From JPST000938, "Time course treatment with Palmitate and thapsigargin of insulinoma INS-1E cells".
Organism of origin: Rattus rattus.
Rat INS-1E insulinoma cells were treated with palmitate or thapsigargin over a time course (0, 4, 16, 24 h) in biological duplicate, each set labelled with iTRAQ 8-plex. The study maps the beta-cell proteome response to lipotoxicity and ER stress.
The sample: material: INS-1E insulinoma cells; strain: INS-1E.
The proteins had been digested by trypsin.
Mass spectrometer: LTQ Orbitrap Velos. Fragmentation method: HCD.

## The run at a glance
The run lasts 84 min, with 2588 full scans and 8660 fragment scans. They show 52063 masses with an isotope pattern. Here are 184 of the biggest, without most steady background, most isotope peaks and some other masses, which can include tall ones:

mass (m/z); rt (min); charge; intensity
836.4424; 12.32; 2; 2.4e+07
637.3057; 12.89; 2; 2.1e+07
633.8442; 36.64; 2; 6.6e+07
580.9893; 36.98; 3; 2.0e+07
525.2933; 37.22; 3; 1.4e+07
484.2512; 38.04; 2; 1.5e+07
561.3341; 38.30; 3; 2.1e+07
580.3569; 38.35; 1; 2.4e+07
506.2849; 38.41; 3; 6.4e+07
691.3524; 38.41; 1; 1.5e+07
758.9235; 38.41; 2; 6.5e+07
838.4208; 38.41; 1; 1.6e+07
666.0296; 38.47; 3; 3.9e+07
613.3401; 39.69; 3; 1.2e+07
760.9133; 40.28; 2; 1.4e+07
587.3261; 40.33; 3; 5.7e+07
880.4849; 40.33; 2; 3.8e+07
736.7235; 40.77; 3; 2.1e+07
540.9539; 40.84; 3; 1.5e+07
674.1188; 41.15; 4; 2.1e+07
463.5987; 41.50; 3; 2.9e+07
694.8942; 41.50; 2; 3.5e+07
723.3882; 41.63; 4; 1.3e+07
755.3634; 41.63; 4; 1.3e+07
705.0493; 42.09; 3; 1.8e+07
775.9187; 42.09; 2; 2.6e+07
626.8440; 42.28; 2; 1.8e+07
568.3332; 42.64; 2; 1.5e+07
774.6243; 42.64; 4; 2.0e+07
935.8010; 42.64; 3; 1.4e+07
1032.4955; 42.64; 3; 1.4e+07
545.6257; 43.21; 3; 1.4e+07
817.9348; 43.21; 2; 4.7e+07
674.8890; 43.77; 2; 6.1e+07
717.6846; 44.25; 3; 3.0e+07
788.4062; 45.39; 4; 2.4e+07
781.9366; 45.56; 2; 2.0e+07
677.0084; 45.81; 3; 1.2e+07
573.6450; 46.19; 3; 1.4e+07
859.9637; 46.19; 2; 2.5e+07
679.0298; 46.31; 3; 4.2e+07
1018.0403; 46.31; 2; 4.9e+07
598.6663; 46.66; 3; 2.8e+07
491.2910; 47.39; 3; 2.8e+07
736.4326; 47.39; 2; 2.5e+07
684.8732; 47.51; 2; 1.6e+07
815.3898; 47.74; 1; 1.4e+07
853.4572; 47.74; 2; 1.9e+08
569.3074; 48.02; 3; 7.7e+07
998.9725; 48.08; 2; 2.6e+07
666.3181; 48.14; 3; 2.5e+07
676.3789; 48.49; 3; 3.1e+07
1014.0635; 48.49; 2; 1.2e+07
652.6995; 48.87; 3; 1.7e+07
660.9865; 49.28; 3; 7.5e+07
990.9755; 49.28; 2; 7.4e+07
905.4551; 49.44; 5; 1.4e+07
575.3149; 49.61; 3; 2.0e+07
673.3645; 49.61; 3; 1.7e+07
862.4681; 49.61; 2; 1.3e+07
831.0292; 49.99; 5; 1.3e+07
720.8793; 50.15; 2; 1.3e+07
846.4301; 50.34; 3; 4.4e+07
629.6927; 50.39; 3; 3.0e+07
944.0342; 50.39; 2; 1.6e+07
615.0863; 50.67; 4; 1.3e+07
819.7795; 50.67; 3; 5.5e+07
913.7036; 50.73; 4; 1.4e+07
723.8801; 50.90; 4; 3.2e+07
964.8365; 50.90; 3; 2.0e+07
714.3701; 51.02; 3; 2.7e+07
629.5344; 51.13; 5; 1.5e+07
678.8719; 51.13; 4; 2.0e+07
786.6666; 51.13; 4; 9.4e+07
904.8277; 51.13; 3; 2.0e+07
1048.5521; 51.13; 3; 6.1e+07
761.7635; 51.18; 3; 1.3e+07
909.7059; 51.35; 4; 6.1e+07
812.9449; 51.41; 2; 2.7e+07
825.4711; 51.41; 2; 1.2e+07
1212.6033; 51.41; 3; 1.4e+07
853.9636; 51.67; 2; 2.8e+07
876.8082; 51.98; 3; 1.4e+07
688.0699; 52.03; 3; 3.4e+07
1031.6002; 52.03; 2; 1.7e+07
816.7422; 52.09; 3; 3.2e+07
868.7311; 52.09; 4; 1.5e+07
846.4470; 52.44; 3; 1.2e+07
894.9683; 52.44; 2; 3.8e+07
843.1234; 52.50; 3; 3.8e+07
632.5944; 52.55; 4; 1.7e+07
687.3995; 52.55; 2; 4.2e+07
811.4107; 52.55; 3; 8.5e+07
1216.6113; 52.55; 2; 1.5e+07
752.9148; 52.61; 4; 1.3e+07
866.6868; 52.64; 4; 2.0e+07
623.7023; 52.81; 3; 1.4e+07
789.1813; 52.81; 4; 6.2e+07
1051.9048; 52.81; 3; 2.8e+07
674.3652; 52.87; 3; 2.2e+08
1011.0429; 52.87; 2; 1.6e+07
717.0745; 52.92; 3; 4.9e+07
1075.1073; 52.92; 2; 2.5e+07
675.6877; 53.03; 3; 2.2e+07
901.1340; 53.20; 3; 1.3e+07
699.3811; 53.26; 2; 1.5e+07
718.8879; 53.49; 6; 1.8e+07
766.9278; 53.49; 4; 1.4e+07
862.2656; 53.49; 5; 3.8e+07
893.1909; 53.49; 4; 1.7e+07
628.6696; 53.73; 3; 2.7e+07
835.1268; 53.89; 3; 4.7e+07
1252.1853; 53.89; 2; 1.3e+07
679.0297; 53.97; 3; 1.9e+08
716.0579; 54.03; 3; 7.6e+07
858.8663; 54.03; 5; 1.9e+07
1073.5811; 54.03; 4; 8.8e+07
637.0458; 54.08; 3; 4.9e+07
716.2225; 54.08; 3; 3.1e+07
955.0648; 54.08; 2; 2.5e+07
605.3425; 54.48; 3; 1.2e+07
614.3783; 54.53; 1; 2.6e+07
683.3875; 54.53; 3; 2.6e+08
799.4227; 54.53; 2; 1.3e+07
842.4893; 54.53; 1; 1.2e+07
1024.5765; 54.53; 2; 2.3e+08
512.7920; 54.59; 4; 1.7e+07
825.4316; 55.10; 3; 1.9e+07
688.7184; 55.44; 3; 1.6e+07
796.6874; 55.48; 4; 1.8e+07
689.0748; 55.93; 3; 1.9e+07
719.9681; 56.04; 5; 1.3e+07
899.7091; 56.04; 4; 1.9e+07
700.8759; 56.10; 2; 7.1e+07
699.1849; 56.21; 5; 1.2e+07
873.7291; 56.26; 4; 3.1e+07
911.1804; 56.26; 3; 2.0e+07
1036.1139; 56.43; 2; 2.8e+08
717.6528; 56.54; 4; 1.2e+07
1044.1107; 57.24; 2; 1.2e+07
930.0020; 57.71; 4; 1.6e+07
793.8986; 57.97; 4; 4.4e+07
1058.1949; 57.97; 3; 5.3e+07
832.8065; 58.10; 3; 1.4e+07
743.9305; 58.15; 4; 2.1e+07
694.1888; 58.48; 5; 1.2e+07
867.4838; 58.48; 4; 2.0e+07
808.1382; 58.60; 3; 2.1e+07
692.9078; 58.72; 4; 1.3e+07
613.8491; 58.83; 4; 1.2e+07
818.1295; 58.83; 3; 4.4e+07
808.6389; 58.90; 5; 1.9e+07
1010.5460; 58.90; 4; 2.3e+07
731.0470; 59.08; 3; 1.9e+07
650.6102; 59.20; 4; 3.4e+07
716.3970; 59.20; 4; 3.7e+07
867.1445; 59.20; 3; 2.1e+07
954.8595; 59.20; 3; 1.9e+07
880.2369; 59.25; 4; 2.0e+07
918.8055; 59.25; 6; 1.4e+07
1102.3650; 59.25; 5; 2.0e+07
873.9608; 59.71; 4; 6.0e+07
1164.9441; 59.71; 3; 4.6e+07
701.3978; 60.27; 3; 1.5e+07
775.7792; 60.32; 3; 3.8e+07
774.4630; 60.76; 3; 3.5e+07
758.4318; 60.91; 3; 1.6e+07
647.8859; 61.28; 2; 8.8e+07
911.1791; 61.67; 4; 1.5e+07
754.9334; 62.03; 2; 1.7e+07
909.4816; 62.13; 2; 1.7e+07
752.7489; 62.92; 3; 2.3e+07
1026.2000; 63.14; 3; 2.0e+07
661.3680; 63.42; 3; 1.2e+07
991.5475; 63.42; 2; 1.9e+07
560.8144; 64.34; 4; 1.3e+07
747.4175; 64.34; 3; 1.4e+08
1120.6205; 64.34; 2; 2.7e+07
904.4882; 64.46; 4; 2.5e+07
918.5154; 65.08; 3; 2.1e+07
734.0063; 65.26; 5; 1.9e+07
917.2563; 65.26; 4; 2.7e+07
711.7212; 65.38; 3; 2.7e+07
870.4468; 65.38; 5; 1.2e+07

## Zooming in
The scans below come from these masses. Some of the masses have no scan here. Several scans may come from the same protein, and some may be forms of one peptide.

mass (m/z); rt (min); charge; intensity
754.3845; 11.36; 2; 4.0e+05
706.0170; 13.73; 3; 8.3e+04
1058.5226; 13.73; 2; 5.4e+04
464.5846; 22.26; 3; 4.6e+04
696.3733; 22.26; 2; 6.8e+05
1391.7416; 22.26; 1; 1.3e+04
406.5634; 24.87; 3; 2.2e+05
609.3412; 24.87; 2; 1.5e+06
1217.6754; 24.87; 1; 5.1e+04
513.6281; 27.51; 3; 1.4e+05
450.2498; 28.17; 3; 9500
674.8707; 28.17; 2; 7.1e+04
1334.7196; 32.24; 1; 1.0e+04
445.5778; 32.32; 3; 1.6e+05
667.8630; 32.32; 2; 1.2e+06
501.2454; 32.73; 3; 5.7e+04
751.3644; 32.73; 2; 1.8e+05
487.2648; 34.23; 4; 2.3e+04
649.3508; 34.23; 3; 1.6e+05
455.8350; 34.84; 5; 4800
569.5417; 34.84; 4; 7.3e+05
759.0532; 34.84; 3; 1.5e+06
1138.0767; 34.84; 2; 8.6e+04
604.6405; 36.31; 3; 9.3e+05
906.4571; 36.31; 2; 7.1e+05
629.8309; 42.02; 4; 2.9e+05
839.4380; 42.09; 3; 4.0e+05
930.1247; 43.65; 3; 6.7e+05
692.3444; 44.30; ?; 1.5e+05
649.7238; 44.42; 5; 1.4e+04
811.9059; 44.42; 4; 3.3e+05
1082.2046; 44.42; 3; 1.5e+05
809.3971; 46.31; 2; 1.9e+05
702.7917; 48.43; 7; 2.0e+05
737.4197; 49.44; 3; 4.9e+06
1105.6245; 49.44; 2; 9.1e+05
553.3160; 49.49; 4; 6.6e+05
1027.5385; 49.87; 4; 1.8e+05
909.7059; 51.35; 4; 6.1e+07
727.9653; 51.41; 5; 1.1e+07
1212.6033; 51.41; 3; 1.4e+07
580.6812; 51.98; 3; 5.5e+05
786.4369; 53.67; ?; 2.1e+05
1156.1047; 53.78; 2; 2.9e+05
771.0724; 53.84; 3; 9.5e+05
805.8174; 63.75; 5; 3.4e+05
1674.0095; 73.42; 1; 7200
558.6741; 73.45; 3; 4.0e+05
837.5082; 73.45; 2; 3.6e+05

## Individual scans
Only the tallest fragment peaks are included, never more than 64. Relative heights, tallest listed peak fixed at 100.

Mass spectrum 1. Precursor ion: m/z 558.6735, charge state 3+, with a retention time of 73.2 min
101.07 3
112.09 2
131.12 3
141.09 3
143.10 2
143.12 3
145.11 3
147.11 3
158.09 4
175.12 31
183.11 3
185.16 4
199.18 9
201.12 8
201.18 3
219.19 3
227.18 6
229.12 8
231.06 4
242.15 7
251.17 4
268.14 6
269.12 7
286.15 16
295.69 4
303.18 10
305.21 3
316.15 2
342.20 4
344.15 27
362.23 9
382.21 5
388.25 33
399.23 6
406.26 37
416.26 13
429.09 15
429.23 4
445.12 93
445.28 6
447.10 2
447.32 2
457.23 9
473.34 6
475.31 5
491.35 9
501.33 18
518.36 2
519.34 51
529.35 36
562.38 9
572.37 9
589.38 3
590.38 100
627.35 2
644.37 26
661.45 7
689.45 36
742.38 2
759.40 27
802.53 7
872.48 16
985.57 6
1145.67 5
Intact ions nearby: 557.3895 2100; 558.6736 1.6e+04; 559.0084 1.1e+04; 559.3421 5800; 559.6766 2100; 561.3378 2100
Best hit: [iTRAQ8plex]-TIAVLLDDILQR, 99%
Protein: Ccdc126 protein (Ccdc126, F7ERE0, Rattus norvegicus)
Ion assignments: imm. Q 101.07, imm. R-NH3 112.09, y1-NH3 158.09, y1 175.12, LL-CO internal 199.18, LD-CO internal 201.12, LL internal 227.18, LD internal 229.12, DD internal 231.06, LQ internal 242.15, y2-NH3 286.15, y2 303.18, whole tag 305.21, LLD internal 342.20, LDD internal 344.15, y3-NH3 399.23, b1 406.26, y3 416.26, LLDD internal 457.23, a2 491.35, b2-H2O 501.33, b2 519.34, y4 529.35, a3 562.38, b3-H2O 572.37, b3 590.38, y5-NH3 627.35, y5 644.37, a4 661.45, b4 689.45, y6-NH3 742.38, y6 759.40, b5 802.53, y7 872.48, y8 985.57, b8 1145.67

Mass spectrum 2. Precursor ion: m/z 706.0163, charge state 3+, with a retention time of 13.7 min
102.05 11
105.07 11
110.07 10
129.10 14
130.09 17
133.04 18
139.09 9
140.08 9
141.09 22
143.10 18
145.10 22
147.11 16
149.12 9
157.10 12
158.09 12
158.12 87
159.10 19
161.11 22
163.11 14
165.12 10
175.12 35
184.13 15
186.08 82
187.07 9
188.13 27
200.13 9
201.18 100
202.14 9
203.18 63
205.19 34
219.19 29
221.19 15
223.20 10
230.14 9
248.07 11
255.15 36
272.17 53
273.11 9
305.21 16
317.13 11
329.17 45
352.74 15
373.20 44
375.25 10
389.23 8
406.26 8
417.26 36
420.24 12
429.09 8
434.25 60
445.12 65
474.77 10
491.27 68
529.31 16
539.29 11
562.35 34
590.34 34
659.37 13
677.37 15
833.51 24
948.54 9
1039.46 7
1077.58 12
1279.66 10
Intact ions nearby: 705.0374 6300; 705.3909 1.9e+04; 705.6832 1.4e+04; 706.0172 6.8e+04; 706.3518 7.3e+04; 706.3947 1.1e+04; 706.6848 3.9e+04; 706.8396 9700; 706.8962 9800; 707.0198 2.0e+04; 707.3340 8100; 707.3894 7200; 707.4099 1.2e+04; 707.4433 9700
Best hit: [iTRAQ8plex]-EGVSC[Carbamidomethyl]SDEDEK[iTRAQ8plex]PR, 99%
Protein: BRCA2-interacting transcriptional repressor EMSY (Emsy, A0A8I6AMY7, Rattus norvegicus)
Ion assignments: imm. E 102.05, imm. C(cam) 133.04, y1-NH3 158.09, y1 175.12, y2-NH3 255.15, y2 272.17, whole tag 305.21, y3++ 352.74, a1 406.26, y4++ 417.26, b1 434.25, y5++ 474.77, b2 491.27, y6++ 539.29, a3 562.35, b3 590.34, b4-H2O 659.37, b4 677.37, y4 833.51, y5 948.54, b7 1039.46, y6 1077.58

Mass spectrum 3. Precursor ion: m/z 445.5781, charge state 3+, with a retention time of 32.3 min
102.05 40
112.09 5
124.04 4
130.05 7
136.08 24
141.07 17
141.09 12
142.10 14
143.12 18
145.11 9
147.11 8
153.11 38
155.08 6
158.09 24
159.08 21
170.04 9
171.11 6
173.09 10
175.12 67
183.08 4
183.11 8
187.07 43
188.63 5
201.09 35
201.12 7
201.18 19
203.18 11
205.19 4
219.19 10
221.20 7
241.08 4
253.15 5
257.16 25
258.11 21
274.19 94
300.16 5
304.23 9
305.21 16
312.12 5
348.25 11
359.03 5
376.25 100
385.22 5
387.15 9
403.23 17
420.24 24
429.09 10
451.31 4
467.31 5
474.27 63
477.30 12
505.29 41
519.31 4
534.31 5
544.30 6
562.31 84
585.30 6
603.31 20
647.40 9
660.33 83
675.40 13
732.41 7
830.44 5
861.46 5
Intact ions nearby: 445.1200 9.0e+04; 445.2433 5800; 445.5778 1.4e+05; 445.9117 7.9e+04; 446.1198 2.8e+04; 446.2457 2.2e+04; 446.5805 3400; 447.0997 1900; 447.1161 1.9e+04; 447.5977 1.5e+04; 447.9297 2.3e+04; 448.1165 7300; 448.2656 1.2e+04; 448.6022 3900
Best hit: [iTRAQ8plex]-AEGLGEAEVR, 99%
Protein: WD repeat-containing protein 81 (Wdr81, D4A929, Rattus norvegicus)
Ion assignments: imm. E 102.05, imm. R-NH3 112.09, GL-CO internal 143.12, y1-NH3 158.09, EG-CO internal 159.08, GL internal 171.11, EA-CO internal 173.09, y1 175.12, EA-H2O internal 183.08, EG internal 187.07, EA internal 201.09, y2-NH3 257.16, GEA internal 258.11, y2 274.19, EGL internal 300.16, whole tag 305.21, a1 348.25, b1 376.25, y3-H2O 385.22, GEAE internal 387.15, y3 403.23, y4 474.27, a2 477.30, b2 505.29, a3 534.31, b3-H2O 544.30, b3 562.31, y5-H2O 585.30, y5 603.31, a4 647.40, y6 660.33, b4 675.40, b5 732.41, y8 830.44, b6 861.46

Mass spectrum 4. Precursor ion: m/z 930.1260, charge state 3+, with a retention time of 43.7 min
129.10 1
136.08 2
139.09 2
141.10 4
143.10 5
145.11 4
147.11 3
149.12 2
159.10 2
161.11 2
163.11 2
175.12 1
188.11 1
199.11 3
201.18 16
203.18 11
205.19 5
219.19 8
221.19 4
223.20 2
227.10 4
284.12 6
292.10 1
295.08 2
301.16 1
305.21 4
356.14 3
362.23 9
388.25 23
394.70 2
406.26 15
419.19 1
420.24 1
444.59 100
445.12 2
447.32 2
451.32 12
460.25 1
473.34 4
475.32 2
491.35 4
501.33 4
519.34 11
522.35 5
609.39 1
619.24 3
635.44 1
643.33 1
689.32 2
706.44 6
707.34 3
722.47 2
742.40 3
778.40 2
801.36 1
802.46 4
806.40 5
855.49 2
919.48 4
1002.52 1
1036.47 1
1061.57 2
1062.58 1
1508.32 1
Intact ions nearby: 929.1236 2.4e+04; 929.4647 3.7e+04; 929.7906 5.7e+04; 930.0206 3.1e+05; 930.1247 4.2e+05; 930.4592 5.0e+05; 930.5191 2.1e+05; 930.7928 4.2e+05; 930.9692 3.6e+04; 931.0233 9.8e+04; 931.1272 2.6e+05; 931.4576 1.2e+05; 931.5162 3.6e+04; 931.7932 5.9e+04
Best hit: unassigned

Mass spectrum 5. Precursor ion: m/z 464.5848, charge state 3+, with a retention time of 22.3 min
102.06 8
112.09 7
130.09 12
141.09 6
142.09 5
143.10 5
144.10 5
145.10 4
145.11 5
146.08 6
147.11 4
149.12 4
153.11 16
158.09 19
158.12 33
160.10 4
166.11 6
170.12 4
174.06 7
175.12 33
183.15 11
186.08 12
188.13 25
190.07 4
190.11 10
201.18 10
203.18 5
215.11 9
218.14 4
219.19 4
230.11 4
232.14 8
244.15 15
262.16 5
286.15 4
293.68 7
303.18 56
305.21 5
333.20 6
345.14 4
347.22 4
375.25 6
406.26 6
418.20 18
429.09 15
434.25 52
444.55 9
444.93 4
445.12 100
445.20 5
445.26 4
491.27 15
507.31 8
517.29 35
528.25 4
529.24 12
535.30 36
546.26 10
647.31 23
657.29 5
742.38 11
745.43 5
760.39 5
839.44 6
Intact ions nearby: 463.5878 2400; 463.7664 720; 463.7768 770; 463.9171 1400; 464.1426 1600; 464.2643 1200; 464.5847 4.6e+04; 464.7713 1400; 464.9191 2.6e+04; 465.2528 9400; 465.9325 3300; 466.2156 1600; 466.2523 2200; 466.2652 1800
Best hit: [iTRAQ8plex]-ETPLTQDAGR, 99%
Protein: RAR-related orphan receptor A (Rora, A0ABK0M9J5, Rattus norvegicus)
Ion assignments: imm. E 102.06, imm. R-NH3 112.09, y1-NH3 158.09, y1 175.12, y2-NH3 215.11, TQ internal 230.11, y2 232.14, y3-NH3 286.15, y3 303.18, whole tag 305.21, TQD internal 345.14, a1 406.26, y4 418.20, b1 434.25, a2 507.31, b2-H2O 517.29, y5-H2O 528.25, y5-NH3 529.24, b2 535.30, y5 546.26, y6 647.31, y7-H2O 742.38, b4 745.43, y7 760.39, y8-H2O 839.44

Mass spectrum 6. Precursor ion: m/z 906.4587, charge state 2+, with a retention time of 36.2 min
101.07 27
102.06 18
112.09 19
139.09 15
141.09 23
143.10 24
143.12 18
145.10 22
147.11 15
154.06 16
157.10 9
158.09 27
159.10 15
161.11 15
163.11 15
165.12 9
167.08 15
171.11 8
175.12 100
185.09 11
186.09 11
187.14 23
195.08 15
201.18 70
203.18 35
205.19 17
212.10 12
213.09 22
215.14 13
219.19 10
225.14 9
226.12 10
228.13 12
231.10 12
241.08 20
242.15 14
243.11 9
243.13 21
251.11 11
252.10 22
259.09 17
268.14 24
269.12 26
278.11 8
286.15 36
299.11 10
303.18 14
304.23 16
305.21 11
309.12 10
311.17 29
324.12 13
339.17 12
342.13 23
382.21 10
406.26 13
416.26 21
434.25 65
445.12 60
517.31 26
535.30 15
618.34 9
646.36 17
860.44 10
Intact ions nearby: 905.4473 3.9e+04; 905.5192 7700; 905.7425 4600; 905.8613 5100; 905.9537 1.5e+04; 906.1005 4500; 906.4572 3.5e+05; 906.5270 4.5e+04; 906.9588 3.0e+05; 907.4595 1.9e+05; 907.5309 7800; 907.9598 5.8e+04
Best hit: [iTRAQ8plex]-ETM[Oxidation]QGGLEETLQR, 99%
Protein: Biogenesis of lysosome-related organelles complex 1 subunit 5 (Bloc1s5, B2GV52, Rattus norvegicus)
Ion assignments: imm. Q 101.07, imm. E 102.06, imm. R-NH3 112.09, y1-NH3 158.09, y1 175.12, GGL internal 228.13, QGG internal 243.11, y2-NH3 286.15, y2 303.18, whole tag 305.21, a1 406.26, y3 416.26, b1 434.25, y4 517.31, b2 535.30, b3-CH4SO 618.34, y5 646.36, b6-CH4SO 860.44

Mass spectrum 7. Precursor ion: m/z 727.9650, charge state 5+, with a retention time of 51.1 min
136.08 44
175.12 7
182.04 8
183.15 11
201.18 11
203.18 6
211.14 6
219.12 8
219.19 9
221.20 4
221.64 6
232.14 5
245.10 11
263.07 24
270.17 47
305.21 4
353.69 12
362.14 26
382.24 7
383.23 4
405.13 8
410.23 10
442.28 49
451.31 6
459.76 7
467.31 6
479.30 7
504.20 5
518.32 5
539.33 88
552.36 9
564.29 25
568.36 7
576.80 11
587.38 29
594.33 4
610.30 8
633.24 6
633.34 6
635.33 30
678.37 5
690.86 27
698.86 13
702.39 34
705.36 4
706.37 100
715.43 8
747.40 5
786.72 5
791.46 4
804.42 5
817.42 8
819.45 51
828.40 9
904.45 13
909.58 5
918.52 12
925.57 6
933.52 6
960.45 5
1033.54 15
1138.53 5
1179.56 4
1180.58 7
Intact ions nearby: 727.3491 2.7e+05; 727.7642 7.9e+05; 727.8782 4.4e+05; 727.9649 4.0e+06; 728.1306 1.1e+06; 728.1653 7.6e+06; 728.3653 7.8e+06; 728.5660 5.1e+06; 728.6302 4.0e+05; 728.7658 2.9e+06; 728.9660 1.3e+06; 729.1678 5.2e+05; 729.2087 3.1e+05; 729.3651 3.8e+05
Best hit: [iTRAQ8plex]-SGDAAIVDM[Oxidation]VPGK[iTRAQ8plex]PM[Oxidation]C[Carbamidomethyl]VESFSDYPPLGR, 99%
Protein: Elongation factor 1-alpha 1 (Eef1a1, P62630, Rattus norvegicus)
Ion assignments: imm. Y 136.08, y1 175.12, PL-CO internal 183.15, PL internal 211.14, y4++ 221.64, y2 232.14, PM[Oxidation] internal 245.10, DM[Oxidation] internal 263.07, y5++ 270.17, whole tag 305.21, VDM[Oxidation] internal 362.14, PM[Oxidation]C[Carbamidomethyl] internal 405.13, y4 442.28, PM[Oxidation]C[Carbamidomethyl]V internal 504.20, y5 539.33, b3 564.29, PGK[iTRAQ8plex] internal 587.38, PM[Oxidation]C[Carbamidomethyl]VE internal 633.24, b4 635.33, a5 678.37, y6 702.39, b5 706.37, a6 791.46, y7 817.42, b6 819.45, y8 904.45, b7 918.52, b13++ 933.52, b8 1033.54, b9 1180.58

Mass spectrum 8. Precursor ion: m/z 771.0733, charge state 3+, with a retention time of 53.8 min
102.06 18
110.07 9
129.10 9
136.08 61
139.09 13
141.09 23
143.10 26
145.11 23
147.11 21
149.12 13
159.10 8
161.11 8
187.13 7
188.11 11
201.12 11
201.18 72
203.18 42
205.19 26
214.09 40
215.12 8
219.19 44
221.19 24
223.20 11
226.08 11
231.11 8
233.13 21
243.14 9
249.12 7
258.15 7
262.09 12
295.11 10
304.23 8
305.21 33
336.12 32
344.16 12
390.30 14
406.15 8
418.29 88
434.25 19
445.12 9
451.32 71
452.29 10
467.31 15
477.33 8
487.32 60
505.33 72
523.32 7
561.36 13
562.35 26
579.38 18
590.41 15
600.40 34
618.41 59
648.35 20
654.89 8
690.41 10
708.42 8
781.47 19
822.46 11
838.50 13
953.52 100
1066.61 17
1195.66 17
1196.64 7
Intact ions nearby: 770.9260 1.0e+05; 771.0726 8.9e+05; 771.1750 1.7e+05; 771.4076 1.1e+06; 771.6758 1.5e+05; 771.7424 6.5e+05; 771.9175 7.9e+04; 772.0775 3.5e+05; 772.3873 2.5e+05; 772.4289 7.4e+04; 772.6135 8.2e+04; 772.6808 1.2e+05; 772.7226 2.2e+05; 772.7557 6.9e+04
Best hit: [iTRAQ8plex]-LSIYGDLEFM[Oxidation]NEQK[iTRAQ8plex], 99%
Protein: Transmembrane protein 59 (Tmem59, D3ZTP3, Rattus norvegicus)
Ion assignments: imm. E 102.06, imm. Y 136.08, SI internal 201.12, LE internal 243.14, M[Oxidation]N internal 262.09, FM[Oxidation] internal 295.11, whole tag 305.21, YGD internal 336.12, a1 390.30, b1 418.29, y1 451.32, a2 477.33, b2-H2O 487.32, b2 505.33, y2-H2O 561.36, y2-NH3 562.35, y2 579.38, a3 590.41, b3-H2O 600.40, b3 618.41, y3-H2O 690.41, y3 708.42, b4 781.47, y4 822.46, b5 838.50, b6 953.52, b7 1066.61, b8 1195.66, b8 isotope 1196.64

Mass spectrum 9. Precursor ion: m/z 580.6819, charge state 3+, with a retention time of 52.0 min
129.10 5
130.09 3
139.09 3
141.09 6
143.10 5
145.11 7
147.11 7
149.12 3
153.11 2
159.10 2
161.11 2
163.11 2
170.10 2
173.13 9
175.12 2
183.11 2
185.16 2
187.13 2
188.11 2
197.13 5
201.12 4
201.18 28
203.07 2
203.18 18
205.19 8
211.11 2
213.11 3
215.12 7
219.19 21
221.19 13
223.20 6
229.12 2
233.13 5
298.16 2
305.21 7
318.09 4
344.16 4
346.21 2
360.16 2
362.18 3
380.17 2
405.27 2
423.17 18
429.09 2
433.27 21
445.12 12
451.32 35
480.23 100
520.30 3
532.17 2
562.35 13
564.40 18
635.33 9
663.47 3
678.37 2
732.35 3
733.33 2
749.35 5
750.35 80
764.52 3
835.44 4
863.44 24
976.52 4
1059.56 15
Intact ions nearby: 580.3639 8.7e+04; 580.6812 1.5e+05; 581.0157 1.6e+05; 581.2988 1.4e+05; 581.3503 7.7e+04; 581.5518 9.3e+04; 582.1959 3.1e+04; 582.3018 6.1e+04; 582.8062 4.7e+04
Best hit: [iTRAQ8plex]-QSDDILTVLK[iTRAQ8plex], 99%
Protein: IQ motif containing GTPase activating protein 2 (Iqgap2, A0A8I6AM38, Rattus norvegicus)
Ion assignments: whole tag 305.21, SDD internal 318.09, a1 405.27, b1 433.27, y1 451.32, b2 520.30, y2 564.40, b3 635.33, y3 663.47, b4-H2O 732.35, b4-NH3 733.33, b4 750.35, y4 764.52, a5 835.44, b5 863.44, b6 976.52, b7-H2O 1059.56

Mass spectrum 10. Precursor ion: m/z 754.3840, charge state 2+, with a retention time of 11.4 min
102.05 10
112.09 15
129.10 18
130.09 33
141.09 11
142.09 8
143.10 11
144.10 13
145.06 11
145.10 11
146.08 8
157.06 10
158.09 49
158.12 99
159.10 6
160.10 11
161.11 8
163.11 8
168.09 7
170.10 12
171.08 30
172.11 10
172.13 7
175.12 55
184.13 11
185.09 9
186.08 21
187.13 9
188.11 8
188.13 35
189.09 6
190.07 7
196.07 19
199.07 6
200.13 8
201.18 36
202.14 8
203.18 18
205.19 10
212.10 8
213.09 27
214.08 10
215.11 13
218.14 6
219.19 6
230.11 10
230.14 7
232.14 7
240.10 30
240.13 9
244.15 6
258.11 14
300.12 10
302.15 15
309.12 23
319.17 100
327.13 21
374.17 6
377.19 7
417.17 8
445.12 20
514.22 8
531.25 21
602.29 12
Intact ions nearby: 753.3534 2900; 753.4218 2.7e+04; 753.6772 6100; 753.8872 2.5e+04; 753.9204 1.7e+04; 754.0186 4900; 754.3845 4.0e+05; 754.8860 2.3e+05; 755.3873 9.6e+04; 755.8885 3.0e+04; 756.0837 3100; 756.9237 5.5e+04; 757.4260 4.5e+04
Best hit: [Acetyl]-AGSSEK[iTRAQ8plex]APDSGR, 99%
Protein: Phosphoribosyl transferase domain containing 1 (Prtfdc1, A0ABK0LLE0, Rattus norvegicus)
Ion assignments: imm. E 102.05, imm. R-NH3 112.09, y1-NH3 158.09, b2 171.08, y1 175.12, y2-NH3 215.11, a3 230.11, y2 232.14, b3-H2O 240.10, b3 258.11, PDS internal 300.12, y3-NH3 302.15, y3 319.17, b4-H2O 327.13, y4-NH3 417.17, y5-NH3 514.22, y5 531.25, y6 602.29

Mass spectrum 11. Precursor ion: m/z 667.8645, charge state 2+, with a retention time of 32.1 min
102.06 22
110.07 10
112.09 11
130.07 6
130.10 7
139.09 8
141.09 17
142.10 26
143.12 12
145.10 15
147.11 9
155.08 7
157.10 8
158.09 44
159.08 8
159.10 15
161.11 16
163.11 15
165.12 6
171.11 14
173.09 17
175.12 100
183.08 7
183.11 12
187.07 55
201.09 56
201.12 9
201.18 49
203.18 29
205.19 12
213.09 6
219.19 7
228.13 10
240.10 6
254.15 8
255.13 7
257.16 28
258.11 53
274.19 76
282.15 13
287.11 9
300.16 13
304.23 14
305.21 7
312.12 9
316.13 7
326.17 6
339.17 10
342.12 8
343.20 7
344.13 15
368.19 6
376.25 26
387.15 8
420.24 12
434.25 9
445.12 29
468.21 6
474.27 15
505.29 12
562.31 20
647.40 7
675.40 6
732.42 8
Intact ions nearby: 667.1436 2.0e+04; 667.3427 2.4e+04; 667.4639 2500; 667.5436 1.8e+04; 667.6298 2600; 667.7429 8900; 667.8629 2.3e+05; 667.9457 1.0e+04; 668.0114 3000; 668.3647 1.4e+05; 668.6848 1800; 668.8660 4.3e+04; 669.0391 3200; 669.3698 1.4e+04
Same neutral mass as scan 3, in a different charge state and at about the same time. Recurring here: scan 3's b1, b2, b3, b4, b5, y1, y2 and y4.
Best hit: [iTRAQ8plex]-AEGLGEAEVR, 99%
Protein: WD repeat-containing protein 81 (Wdr81, D4A929, Rattus norvegicus)
Ion assignments: imm. E 102.06, imm. R-NH3 112.09, y1-NH3 158.09, y1 175.12, GLG internal 228.13, GEA-H2O internal 240.10, y2-NH3 257.16, GEA internal 258.11, y2 274.19, EGL-H2O internal 282.15, EGL internal 300.16, whole tag 305.21, b1 376.25, GEAE internal 387.15, y4 474.27, b2 505.29, b3 562.31, a4 647.40, b4 675.40, b5 732.42

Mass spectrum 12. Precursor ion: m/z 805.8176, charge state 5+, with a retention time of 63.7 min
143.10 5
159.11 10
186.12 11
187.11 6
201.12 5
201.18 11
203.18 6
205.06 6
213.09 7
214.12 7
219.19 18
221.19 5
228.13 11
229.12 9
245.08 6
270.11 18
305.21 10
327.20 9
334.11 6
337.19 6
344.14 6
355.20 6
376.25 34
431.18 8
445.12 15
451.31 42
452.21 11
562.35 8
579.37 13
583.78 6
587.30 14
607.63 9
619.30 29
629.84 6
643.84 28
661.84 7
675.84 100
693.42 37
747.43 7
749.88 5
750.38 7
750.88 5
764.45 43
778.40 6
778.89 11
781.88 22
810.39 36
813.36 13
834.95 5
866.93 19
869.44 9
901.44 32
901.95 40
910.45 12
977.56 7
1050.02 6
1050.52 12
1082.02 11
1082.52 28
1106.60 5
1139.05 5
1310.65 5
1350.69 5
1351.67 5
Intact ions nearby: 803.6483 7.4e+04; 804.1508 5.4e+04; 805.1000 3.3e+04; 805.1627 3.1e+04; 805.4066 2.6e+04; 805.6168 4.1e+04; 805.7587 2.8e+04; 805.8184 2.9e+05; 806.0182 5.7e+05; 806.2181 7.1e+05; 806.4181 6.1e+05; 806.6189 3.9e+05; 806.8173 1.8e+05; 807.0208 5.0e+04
Best hit: [iTRAQ8plex]-APGRGMM[Dioxidation]EALPDGLSVEDILNVLGM[Oxidation]ENVANQK[iTRAQ8plex], 45% / [iTRAQ8plex]-APGRGM[Dioxidation]MEALPDGLSVEDILNVLGM[Oxidation]ENVANQK[iTRAQ8plex], 40%
Protein: Secretogranin-2 (Scg2, P10362, Rattus norvegicus)
Ion assignments under the best match: SV-CO internal 159.11, NV-CO internal 186.12, SV internal 187.11, LS internal 201.12, GM[Oxidation] internal 205.06, PD internal 213.09, NV internal 214.12, LN internal 228.13, VE internal 229.12, ED internal 245.08, PDG internal 270.11, whole tag 305.21, LNV internal 327.20, GM[Oxidation]E internal 334.11, VED internal 344.14, b1 376.25, SVED internal 431.18, y1 451.31, y2-NH3 562.35, y2 579.37, b8++ 583.78, b9++ 619.30, b10++ 675.84, y3 693.42, y4-NH3 747.43, y4 764.45, b12++ 781.88, b13++ 810.39, b14++ 866.93, b15-H2O++ 901.44, b15-H2O++ isotope 901.95, b15++ 910.45, y6 977.56, b18++ 1082.02, b18++ isotope 1082.52, y7 1106.60, y9 1310.65, b10 1350.69, b10 isotope 1351.67

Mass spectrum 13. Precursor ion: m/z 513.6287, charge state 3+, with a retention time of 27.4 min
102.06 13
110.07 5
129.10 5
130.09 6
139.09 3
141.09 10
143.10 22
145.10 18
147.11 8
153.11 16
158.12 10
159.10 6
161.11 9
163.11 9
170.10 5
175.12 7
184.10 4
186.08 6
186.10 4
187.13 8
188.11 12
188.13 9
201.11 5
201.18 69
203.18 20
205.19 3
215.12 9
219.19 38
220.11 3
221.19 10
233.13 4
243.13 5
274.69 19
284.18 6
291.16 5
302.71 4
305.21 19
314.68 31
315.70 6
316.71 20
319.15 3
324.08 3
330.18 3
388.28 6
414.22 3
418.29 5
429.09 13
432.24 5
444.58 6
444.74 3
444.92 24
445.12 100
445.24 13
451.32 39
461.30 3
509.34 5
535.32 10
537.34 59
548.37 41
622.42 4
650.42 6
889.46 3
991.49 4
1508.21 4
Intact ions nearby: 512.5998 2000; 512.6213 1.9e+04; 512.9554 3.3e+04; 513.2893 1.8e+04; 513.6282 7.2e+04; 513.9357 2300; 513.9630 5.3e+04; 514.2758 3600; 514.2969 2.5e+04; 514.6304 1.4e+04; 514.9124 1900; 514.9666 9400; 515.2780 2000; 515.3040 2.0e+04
Best hit: [iTRAQ8plex]-GEGVQNQAK[iTRAQ8plex], 65%
Protein: Ribosome-binding protein 1 (Rrbp1, F1M853, Rattus norvegicus), if the peptide is right
Ion assignments: imm. E 102.06, whole tag 305.21, y1 451.32, y3 650.42, b6 889.46

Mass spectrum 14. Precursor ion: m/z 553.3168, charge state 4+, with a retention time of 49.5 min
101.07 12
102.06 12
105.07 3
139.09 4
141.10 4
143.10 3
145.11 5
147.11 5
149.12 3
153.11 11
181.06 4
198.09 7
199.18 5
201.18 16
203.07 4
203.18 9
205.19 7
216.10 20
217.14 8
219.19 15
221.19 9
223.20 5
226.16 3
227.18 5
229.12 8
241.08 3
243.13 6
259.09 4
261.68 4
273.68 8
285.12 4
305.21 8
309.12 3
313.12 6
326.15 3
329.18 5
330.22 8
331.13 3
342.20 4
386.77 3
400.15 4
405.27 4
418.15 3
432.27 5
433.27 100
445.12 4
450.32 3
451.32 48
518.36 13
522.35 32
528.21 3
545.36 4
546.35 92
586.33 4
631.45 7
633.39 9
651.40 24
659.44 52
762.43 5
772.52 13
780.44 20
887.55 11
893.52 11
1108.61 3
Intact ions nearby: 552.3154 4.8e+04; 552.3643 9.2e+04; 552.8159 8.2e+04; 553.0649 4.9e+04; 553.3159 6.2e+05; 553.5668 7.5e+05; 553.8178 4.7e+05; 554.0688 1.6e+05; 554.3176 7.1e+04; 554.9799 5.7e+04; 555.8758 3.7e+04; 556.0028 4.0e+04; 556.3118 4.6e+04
Best hit: [iTRAQ8plex]-QLLLDSQSQLEEAK[iTRAQ8plex], 99%
Protein: Ribosome-binding protein 1 (Rrbp1, F1M853, Rattus norvegicus)
Ion assignments: imm. Q 101.07, imm. E 102.06, SQ-H2O internal 198.09, LL-CO internal 199.18, DS internal 203.07, SQ internal 216.10, y1++ 226.16, LL internal 227.18, LD internal 229.12, EE-H2O internal 241.08, LE internal 243.13, EE internal 259.09, y2++ 261.68, whole tag 305.21, DSQ-H2O internal 313.12, SQL internal 329.18, DSQ internal 331.13, LLD internal 342.20, a1 405.27, DSQS internal 418.15, b1 433.27, y1 451.32, a2 518.36, y2 522.35, b2 546.35, a3 631.45, y3-H2O 633.39, y3 651.40, b3 659.44, y4-H2O 762.43, b4 772.52, y4 780.44, b5 887.55, y5 893.52, y7 1108.61

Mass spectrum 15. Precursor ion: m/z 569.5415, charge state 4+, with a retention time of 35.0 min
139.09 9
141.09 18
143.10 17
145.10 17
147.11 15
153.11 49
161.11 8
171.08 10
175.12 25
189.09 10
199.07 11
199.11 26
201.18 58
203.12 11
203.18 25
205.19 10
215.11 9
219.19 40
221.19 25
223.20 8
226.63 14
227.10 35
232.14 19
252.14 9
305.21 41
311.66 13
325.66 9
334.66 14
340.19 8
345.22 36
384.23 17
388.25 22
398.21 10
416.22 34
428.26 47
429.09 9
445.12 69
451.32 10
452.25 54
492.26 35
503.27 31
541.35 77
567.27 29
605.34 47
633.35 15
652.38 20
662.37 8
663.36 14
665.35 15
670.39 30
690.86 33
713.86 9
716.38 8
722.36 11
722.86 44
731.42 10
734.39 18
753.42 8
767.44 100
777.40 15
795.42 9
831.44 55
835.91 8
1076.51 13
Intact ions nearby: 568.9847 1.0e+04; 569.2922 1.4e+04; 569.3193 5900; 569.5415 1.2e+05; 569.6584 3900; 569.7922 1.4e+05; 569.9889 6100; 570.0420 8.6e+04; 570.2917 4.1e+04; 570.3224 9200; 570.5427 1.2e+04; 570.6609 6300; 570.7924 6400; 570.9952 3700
Best hit: [iTRAQ8plex]-M[Oxidation]DTNK[iTRAQ8plex]DDPELM[Oxidation]LGR, 99%
Protein: Serine/threonine-protein kinase mTOR (Mtor, P42346, Rattus norvegicus)
Ion assignments: y1 175.12, y2-NH3 215.11, y2 232.14, whole tag 305.21, PEL internal 340.19, y3 345.22, y7-CH4SO++ 384.23, y7++ 416.22, y4-CH4SO 428.26, b1 452.25, y4 492.26, b2-CH4SO 503.27, y5-CH4SO 541.35, b2 567.27, y5 605.34, NK[iTRAQ8plex]D internal 662.37, K[iTRAQ8plex]DD internal 663.36, b6++ 665.35, y6-CH4SO 670.39, b7-H2O++ 713.86, y6-H2O 716.38, b7++ 722.86, y6 734.39, y7-CH4SO 767.44, NK[iTRAQ8plex]DD internal 777.40, y11-H2O++ 795.42, y7 831.44, b9++ 835.91

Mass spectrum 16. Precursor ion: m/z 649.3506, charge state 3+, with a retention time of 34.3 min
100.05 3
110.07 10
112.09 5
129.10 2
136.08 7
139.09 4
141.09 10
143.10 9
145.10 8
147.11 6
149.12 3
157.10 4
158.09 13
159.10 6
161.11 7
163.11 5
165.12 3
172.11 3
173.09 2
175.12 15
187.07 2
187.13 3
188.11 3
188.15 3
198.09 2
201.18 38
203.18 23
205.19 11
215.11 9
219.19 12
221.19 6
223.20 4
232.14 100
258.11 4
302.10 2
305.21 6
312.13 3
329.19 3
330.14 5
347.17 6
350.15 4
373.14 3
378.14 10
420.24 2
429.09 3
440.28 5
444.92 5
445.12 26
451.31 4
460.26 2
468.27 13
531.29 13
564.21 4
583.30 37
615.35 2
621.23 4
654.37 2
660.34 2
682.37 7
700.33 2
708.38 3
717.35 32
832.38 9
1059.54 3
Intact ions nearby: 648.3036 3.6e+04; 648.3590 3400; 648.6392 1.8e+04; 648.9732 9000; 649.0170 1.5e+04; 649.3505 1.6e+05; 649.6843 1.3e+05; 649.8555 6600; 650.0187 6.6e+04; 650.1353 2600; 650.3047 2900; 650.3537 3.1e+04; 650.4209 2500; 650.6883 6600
Best hit: [iTRAQ8plex]-YDVK[iTRAQ8plex]DGEAIDGR, 99%
Protein: IQ motif containing GTPase activating protein 2 (Iqgap2, A0A8I6AM38, Rattus norvegicus)
Ion assignments: imm. R-NH3 112.09, imm. Y 136.08, y1-NH3 158.09, y1 175.12, GE internal 187.07, y2-NH3 215.11, y2 232.14, GEA internal 258.11, DGE internal 302.10, whole tag 305.21, y3-NH3 330.14, y3 347.17, DGEA internal 373.14, a1 440.28, y4 460.26, b1 468.27, y5 531.29, b2 583.30, b5++ 615.35, a3 654.37, y6 660.34, b3 682.37, y7-NH3 700.33, b7++ 708.38, y7 717.35, y8 832.38

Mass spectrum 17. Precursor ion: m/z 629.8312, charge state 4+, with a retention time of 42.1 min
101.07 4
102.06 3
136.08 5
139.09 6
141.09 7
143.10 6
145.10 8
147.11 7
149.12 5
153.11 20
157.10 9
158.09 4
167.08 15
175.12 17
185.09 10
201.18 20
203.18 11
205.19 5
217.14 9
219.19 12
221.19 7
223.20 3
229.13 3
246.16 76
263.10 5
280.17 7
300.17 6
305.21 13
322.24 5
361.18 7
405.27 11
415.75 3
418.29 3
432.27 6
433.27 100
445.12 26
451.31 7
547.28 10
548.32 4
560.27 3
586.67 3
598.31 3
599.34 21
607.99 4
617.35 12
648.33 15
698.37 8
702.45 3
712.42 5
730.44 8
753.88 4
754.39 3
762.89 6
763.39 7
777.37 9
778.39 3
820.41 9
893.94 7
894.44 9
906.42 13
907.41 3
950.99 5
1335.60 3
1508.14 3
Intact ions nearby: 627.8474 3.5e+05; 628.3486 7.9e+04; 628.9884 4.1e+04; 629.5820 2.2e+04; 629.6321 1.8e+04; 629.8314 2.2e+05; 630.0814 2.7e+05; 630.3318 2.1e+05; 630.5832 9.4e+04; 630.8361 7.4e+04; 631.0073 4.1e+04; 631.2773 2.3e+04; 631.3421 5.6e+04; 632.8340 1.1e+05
Best hit: [iTRAQ8plex]-QPSLFDEGK[iTRAQ8plex]EETSVDAR, 99%
Protein: Exosome complex component 10 (Exosc10, D4A1X2, Rattus norvegicus)
Ion assignments: imm. Q 101.07, imm. E 102.06, PS-CO internal 157.10, y1-NH3 158.09, PS-H2O internal 167.08, y1 175.12, PS internal 185.09, y2-NH3 229.13, y2 246.16, FD internal 263.10, whole tag 305.21, y3 361.18, a1 405.27, b1 433.27, y5 547.28, PSLFD internal 560.27, b3-H2O 599.34, b3 617.35, y6 648.33, y10++ 698.37, a4 702.45, b4-H2O 712.42, b4 730.44, y11-H2O++ 753.88, y11-H2O++ isotope 754.39, y11++ 762.89, y11++ isotope 763.39, y7 777.37, y12++ 820.41, y13++ 893.94, y13++ isotope 894.44, y8 906.42, y8 isotope 907.41

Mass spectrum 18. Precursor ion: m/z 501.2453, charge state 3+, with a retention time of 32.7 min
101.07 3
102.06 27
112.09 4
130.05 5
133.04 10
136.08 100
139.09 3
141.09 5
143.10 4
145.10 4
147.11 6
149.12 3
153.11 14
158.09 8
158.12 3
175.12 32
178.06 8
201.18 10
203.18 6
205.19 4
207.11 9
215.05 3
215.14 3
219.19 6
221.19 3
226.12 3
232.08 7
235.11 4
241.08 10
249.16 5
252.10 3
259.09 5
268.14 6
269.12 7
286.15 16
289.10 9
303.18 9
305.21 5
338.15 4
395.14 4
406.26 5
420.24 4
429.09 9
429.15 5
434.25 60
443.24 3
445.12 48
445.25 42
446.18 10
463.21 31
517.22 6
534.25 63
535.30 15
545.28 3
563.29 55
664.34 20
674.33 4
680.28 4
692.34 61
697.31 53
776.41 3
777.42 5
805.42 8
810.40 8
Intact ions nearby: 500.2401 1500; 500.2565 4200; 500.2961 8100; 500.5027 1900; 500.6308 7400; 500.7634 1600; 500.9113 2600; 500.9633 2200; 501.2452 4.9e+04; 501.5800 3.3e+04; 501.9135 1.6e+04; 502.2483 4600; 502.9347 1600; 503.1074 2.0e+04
Best hit: [iTRAQ8plex]-EEELYAC[Carbamidomethyl]QR, 99%
Protein: Transmembrane protein 59 (Tmem59, D3ZTP3, Rattus norvegicus)
Ion assignments: imm. Q 101.07, imm. E 102.06, imm. R-NH3 112.09, imm. C(cam) 133.04, imm. Y 136.08, y1-NH3 158.09, y1 175.12, YA-CO internal 207.11, AC[Carbamidomethyl] internal 232.08, YA internal 235.11, EE-H2O internal 241.08, EE internal 259.09, y2-NH3 286.15, C[Carbamidomethyl]Q internal 289.10, y2 303.18, whole tag 305.21, YAC[Carbamidomethyl] internal 395.14, a1 406.26, b1 434.25, y3-NH3 446.18, y3 463.21, y4-NH3 517.22, y4 534.25, a2 535.30, b2-H2O 545.28, b2 563.29, a3 664.34, b3-H2O 674.33, y5-NH3 680.28, b3 692.34, y5 697.31, a4 777.42, b4 805.42, y6 810.40

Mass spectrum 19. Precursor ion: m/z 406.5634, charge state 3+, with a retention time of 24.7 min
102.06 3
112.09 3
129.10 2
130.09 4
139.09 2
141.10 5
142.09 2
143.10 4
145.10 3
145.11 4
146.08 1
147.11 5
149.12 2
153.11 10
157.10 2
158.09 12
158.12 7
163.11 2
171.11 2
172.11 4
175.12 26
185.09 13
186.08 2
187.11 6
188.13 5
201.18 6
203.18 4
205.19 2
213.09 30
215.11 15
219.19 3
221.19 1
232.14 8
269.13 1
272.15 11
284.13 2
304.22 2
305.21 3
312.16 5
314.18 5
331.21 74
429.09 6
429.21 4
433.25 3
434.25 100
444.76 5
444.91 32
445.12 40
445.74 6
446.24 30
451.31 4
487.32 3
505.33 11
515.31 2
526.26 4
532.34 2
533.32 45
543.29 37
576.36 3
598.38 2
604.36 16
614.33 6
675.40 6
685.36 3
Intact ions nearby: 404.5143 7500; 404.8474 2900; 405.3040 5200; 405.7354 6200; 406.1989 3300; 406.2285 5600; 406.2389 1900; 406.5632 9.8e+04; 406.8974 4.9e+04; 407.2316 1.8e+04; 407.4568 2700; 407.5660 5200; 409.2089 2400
Best hit: [iTRAQ8plex]-EVAAPDVGR, 99%
Protein: Flotillin-2 (Flot2, Q9Z2S9, Rattus norvegicus)
Ion assignments: imm. E 102.06, imm. R-NH3 112.09, VG-CO internal 129.10, VG internal 157.10, y1-NH3 158.09, VA internal 171.11, y1 175.12, PD-CO internal 185.09, PD internal 213.09, y2-NH3 215.11, y2 232.14, y5++ 272.15, APD internal 284.13, whole tag 305.21, PDV internal 312.16, y3-NH3 314.18, y3 331.21, y4-NH3 429.21, b1 434.25, y4 446.24, a2 505.33, b2-H2O 515.31, y5-NH3 526.26, b2 533.32, y5 543.29, a3 576.36, b3 604.36, y6 614.33, b4 675.40, y7 685.36

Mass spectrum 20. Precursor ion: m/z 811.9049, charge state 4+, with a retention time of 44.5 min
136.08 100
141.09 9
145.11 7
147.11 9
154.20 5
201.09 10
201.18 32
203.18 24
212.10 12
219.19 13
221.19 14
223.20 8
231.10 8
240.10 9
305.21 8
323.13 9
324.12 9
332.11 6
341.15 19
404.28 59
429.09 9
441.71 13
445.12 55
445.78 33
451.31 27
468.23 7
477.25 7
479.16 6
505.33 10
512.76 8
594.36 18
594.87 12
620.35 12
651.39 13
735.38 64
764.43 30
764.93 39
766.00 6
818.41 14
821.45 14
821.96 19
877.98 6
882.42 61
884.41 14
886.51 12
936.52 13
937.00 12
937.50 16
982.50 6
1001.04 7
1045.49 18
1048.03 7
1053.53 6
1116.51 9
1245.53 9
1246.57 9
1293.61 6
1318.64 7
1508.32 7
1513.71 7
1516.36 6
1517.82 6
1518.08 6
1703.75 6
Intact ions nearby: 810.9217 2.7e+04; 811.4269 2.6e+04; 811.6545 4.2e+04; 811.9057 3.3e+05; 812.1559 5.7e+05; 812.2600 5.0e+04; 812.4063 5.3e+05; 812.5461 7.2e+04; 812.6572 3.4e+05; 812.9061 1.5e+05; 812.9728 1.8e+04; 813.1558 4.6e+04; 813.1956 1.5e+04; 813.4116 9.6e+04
Best hit: [iTRAQ8plex]-VTDDM[Oxidation]YAEQTENPENPLRC[Carbamidomethyl]PIK[iTRAQ8plex], 99%
Protein: Glutamine-rich 1 (Qrich1, A0A8I6AW46, Rattus norvegicus)
Ion assignments: imm. Y 136.08, AE internal 201.09, NP internal 212.10, TE internal 231.10, whole tag 305.21, ENP-H2O internal 323.13, TDD internal 332.11, ENP internal 341.15, b1 404.28, y1 451.31, b2 505.33, y7++ 594.36, b3 620.35, y8++ 651.39, b4 735.38, y10++ 764.43, y10++ isotope 764.93, b5-CH4SO 818.41, y11++ 821.45, y11++ isotope 821.96, b5 882.42, b6 1045.49, b7 1116.51

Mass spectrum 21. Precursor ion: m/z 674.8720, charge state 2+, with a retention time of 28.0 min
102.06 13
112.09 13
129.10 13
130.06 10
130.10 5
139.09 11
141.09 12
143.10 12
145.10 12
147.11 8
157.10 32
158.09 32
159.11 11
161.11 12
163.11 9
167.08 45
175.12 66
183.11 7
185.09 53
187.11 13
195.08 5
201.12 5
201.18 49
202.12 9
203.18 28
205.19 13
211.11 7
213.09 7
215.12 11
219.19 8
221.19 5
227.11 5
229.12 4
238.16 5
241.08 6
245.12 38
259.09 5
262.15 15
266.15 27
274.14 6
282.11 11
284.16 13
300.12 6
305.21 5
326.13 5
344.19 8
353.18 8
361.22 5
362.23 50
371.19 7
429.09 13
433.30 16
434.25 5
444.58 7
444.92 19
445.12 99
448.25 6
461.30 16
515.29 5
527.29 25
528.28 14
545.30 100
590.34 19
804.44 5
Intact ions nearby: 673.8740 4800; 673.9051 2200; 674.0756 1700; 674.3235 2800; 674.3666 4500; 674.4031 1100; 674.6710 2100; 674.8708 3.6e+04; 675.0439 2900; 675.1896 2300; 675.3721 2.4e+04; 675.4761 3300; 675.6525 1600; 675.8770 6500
Best hit: [iTRAQ8plex]-GVEVDPSVSR, 99%
Protein: Nephrocystin 1 (Nphp1, A0ABK0LIM9, Rattus norvegicus)
Ion assignments: imm. E 102.06, imm. R-NH3 112.09, y1-NH3 158.09, y1 175.12, y2-NH3 245.12, y2 262.15, PSV-H2O internal 266.15, SVS internal 274.14, DPS-H2O internal 282.11, PSV internal 284.16, DPS internal 300.12, whole tag 305.21, y3-NH3 344.19, y3 361.22, b1 362.23, PSVS internal 371.19, a2 433.30, y4 448.25, b2 461.30, y5-H2O 527.29, y5-NH3 528.28, y5 545.30, b3 590.34, b5 804.44

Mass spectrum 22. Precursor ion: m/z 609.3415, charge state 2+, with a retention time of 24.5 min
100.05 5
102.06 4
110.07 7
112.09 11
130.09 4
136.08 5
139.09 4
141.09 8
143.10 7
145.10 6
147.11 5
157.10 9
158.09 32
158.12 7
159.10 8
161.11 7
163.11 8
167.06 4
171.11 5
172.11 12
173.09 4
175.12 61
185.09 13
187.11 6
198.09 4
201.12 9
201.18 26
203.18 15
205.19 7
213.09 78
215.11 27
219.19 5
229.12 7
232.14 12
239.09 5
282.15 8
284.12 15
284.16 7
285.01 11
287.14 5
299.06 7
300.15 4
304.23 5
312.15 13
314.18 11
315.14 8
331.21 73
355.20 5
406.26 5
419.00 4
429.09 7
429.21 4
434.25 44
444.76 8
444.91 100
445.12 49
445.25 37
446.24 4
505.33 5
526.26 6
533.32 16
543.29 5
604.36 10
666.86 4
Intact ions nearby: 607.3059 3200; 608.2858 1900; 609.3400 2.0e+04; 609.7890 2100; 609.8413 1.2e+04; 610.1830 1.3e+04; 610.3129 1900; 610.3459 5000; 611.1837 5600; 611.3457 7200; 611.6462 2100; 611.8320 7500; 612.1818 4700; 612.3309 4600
The same neutral mass as scan 19, in a different charge state and at about the same time. Shared peaks include that scan's b1, b2, b3, y1, y2, y3, y4 and y5.
Best hit: [iTRAQ8plex]-EVAAPDVGR, 99%
Protein: Flotillin-2 (Flot2, Q9Z2S9, Rattus norvegicus)
Ion assignments: imm. E 102.06, imm. R-NH3 112.09, y1-NH3 158.09, y1 175.12, y2-NH3 215.11, y2 232.14, APD internal 284.12, PDV internal 312.15, y3-NH3 314.18, y3 331.21, a1 406.26, y4-NH3 429.21, b1 434.25, y4 446.24, a2 505.33, y5-NH3 526.26, b2 533.32, y5 543.29, b3 604.36

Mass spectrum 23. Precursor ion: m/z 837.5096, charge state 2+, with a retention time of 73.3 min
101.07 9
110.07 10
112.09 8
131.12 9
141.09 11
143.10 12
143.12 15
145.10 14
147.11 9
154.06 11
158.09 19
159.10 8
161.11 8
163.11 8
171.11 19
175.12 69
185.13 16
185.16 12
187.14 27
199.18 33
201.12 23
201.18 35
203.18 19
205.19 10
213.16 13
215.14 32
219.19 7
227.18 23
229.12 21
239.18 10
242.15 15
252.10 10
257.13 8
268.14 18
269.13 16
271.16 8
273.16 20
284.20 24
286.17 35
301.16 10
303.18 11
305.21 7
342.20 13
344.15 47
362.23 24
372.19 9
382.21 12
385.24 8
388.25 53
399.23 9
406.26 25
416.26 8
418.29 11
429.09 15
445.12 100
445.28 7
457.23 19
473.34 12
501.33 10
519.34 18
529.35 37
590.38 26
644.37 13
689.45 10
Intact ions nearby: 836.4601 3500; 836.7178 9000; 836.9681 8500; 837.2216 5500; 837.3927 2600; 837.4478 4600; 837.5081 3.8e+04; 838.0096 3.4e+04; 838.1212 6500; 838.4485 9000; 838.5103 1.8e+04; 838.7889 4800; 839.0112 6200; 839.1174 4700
Same neutral mass as scan 1, in a different charge state and at about the same time. Shared peaks include that scan's b2, b3, b4, y1, y2, y3, y4 and y5.
Best hit: [iTRAQ8plex]-TIAVLLDDILQR, 99%
Protein: Ccdc126 protein (Ccdc126, F7ERE0, Rattus norvegicus)
Ion assignments: imm. Q 101.07, imm. R-NH3 112.09, y1-NH3 158.09, y1 175.12, IAV internal 284.20, y2 303.18, whole tag 305.21, LLD internal 342.20, LDD internal 344.15, y3-NH3 399.23, b1 406.26, y3 416.26, LLDD internal 457.23, b2-H2O 501.33, b2 519.34, y4 529.35, b3 590.38, y5 644.37, b4 689.45

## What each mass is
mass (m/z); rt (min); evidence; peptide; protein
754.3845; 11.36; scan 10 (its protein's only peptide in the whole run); [Acetyl]-AGSSEK[iTRAQ8plex]APDSGR; Prtfdc1 (rests on one peptide)
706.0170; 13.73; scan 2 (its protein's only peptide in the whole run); [iTRAQ8plex]-EGVSC[Carbamidomethyl]SDEDEK[iTRAQ8plex]PR; Emsy (rests on one peptide)
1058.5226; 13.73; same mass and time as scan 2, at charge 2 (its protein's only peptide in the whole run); [iTRAQ8plex]-EGVSC[Carbamidomethyl]SDEDEK[iTRAQ8plex]PR; Emsy (rests on one peptide)
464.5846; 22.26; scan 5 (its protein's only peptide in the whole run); [iTRAQ8plex]-ETPLTQDAGR; Rora (rests on one peptide)
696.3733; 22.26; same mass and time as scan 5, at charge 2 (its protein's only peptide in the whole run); [iTRAQ8plex]-ETPLTQDAGR; Rora (rests on one peptide)
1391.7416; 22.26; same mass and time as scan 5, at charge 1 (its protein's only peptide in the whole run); [iTRAQ8plex]-ETPLTQDAGR; Rora (rests on one peptide)
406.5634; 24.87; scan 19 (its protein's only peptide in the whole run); [iTRAQ8plex]-EVAAPDVGR; Flot2 (rests on one peptide)
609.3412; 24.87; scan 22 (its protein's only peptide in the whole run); [iTRAQ8plex]-EVAAPDVGR; Flot2 (rests on one peptide)
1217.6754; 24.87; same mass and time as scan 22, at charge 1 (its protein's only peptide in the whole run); [iTRAQ8plex]-EVAAPDVGR; Flot2 (rests on one peptide)
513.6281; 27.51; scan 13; [iTRAQ8plex]-GEGVQNQAK[iTRAQ8plex] (uncertain); Rrbp1, if the peptide is right
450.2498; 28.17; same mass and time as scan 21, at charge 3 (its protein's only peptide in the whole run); [iTRAQ8plex]-GVEVDPSVSR; Nphp1 (rests on one peptide)
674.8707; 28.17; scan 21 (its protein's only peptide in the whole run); [iTRAQ8plex]-GVEVDPSVSR; Nphp1 (rests on one peptide)
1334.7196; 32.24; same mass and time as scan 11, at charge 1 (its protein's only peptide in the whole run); [iTRAQ8plex]-AEGLGEAEVR; Wdr81 (rests on one peptide)
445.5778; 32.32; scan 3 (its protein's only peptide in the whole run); [iTRAQ8plex]-AEGLGEAEVR; Wdr81 (rests on one peptide)
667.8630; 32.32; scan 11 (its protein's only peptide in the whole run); [iTRAQ8plex]-AEGLGEAEVR; Wdr81 (rests on one peptide)
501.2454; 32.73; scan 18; [iTRAQ8plex]-EEELYAC[Carbamidomethyl]QR; Tmem59
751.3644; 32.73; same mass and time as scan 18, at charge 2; [iTRAQ8plex]-EEELYAC[Carbamidomethyl]QR; Tmem59
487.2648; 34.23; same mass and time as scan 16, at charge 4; [iTRAQ8plex]-YDVK[iTRAQ8plex]DGEAIDGR; Iqgap2
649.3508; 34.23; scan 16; [iTRAQ8plex]-YDVK[iTRAQ8plex]DGEAIDGR; Iqgap2
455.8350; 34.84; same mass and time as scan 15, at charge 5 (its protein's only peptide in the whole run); [iTRAQ8plex]-M[Oxidation]DTNK[iTRAQ8plex]DDPELM[Oxidation]LGR; Mtor (rests on one peptide)
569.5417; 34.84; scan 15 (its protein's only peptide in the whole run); [iTRAQ8plex]-M[Oxidation]DTNK[iTRAQ8plex]DDPELM[Oxidation]LGR; Mtor (rests on one peptide)
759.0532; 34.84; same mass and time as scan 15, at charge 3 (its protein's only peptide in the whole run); [iTRAQ8plex]-M[Oxidation]DTNK[iTRAQ8plex]DDPELM[Oxidation]LGR; Mtor (rests on one peptide)
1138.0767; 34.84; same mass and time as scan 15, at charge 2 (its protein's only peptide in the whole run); [iTRAQ8plex]-M[Oxidation]DTNK[iTRAQ8plex]DDPELM[Oxidation]LGR; Mtor (rests on one peptide)
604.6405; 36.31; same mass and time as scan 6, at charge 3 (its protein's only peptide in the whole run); [iTRAQ8plex]-ETM[Oxidation]QGGLEETLQR; Bloc1s5 (rests on one peptide)
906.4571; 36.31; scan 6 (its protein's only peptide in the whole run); [iTRAQ8plex]-ETM[Oxidation]QGGLEETLQR; Bloc1s5 (rests on one peptide)
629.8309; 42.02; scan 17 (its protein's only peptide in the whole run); [iTRAQ8plex]-QPSLFDEGK[iTRAQ8plex]EETSVDAR; Exosc10 (rests on one peptide)
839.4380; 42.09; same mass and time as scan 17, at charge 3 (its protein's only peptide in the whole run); [iTRAQ8plex]-QPSLFDEGK[iTRAQ8plex]EETSVDAR; Exosc10 (rests on one peptide)
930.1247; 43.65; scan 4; unassigned; -
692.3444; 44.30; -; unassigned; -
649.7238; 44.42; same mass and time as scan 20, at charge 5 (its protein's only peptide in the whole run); [iTRAQ8plex]-VTDDM[Oxidation]YAEQTENPENPLRC[Carbamidomethyl]PIK[iTRAQ8plex]; Qrich1 (rests on one peptide)
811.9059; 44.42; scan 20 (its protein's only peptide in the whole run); [iTRAQ8plex]-VTDDM[Oxidation]YAEQTENPENPLRC[Carbamidomethyl]PIK[iTRAQ8plex]; Qrich1 (rests on one peptide)
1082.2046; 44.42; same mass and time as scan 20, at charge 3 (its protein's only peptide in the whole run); [iTRAQ8plex]-VTDDM[Oxidation]YAEQTENPENPLRC[Carbamidomethyl]PIK[iTRAQ8plex]; Qrich1 (rests on one peptide)
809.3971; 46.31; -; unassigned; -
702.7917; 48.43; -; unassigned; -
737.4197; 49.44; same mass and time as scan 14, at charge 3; [iTRAQ8plex]-QLLLDSQSQLEEAK[iTRAQ8plex]; Rrbp1
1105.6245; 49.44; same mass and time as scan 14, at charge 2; [iTRAQ8plex]-QLLLDSQSQLEEAK[iTRAQ8plex]; Rrbp1
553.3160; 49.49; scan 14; [iTRAQ8plex]-QLLLDSQSQLEEAK[iTRAQ8plex]; Rrbp1
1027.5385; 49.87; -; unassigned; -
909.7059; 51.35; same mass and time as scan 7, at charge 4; [iTRAQ8plex]-SGDAAIVDM[Oxidation]VPGK[iTRAQ8plex]PM[Oxidation]C[Carbamidomethyl]VESFSDYPPLGR; Eef1a1
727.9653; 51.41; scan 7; [iTRAQ8plex]-SGDAAIVDM[Oxidation]VPGK[iTRAQ8plex]PM[Oxidation]C[Carbamidomethyl]VESFSDYPPLGR; Eef1a1
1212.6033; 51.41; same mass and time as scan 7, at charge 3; [iTRAQ8plex]-SGDAAIVDM[Oxidation]VPGK[iTRAQ8plex]PM[Oxidation]C[Carbamidomethyl]VESFSDYPPLGR; Eef1a1
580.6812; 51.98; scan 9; [iTRAQ8plex]-QSDDILTVLK[iTRAQ8plex]; Iqgap2
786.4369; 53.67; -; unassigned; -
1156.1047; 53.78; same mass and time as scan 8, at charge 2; [iTRAQ8plex]-LSIYGDLEFM[Oxidation]NEQK[iTRAQ8plex]; Tmem59
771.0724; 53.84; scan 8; [iTRAQ8plex]-LSIYGDLEFM[Oxidation]NEQK[iTRAQ8plex]; Tmem59
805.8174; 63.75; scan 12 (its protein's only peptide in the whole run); [iTRAQ8plex]-APGRGMM[Dioxidation]EALPDGLSVEDILNVLGM[Oxidation]ENVANQK[iTRAQ8plex] (site uncertain); Scg2 (rests on one peptide)
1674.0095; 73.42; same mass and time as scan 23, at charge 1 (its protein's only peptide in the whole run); [iTRAQ8plex]-TIAVLLDDILQR; Ccdc126 (rests on one peptide)
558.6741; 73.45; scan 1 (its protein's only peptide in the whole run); [iTRAQ8plex]-TIAVLLDDILQR; Ccdc126 (rests on one peptide)
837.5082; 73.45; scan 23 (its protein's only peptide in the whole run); [iTRAQ8plex]-TIAVLLDDILQR; Ccdc126 (rests on one peptide)

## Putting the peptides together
- Scans 8 and 18: 2 peptides of Transmembrane protein 59 (Tmem59, D3ZTP3, Rattus norvegicus). These scans cover residues 64-72 and 321-334 of its 370 residues.
- Scans 9 and 16: 2 peptides of IQ motif containing GTPase activating protein 2 (Iqgap2, A0A8I6AM38, Rattus norvegicus). These scans cover residues 553-562 and 1286-1297 of its 1575 residues.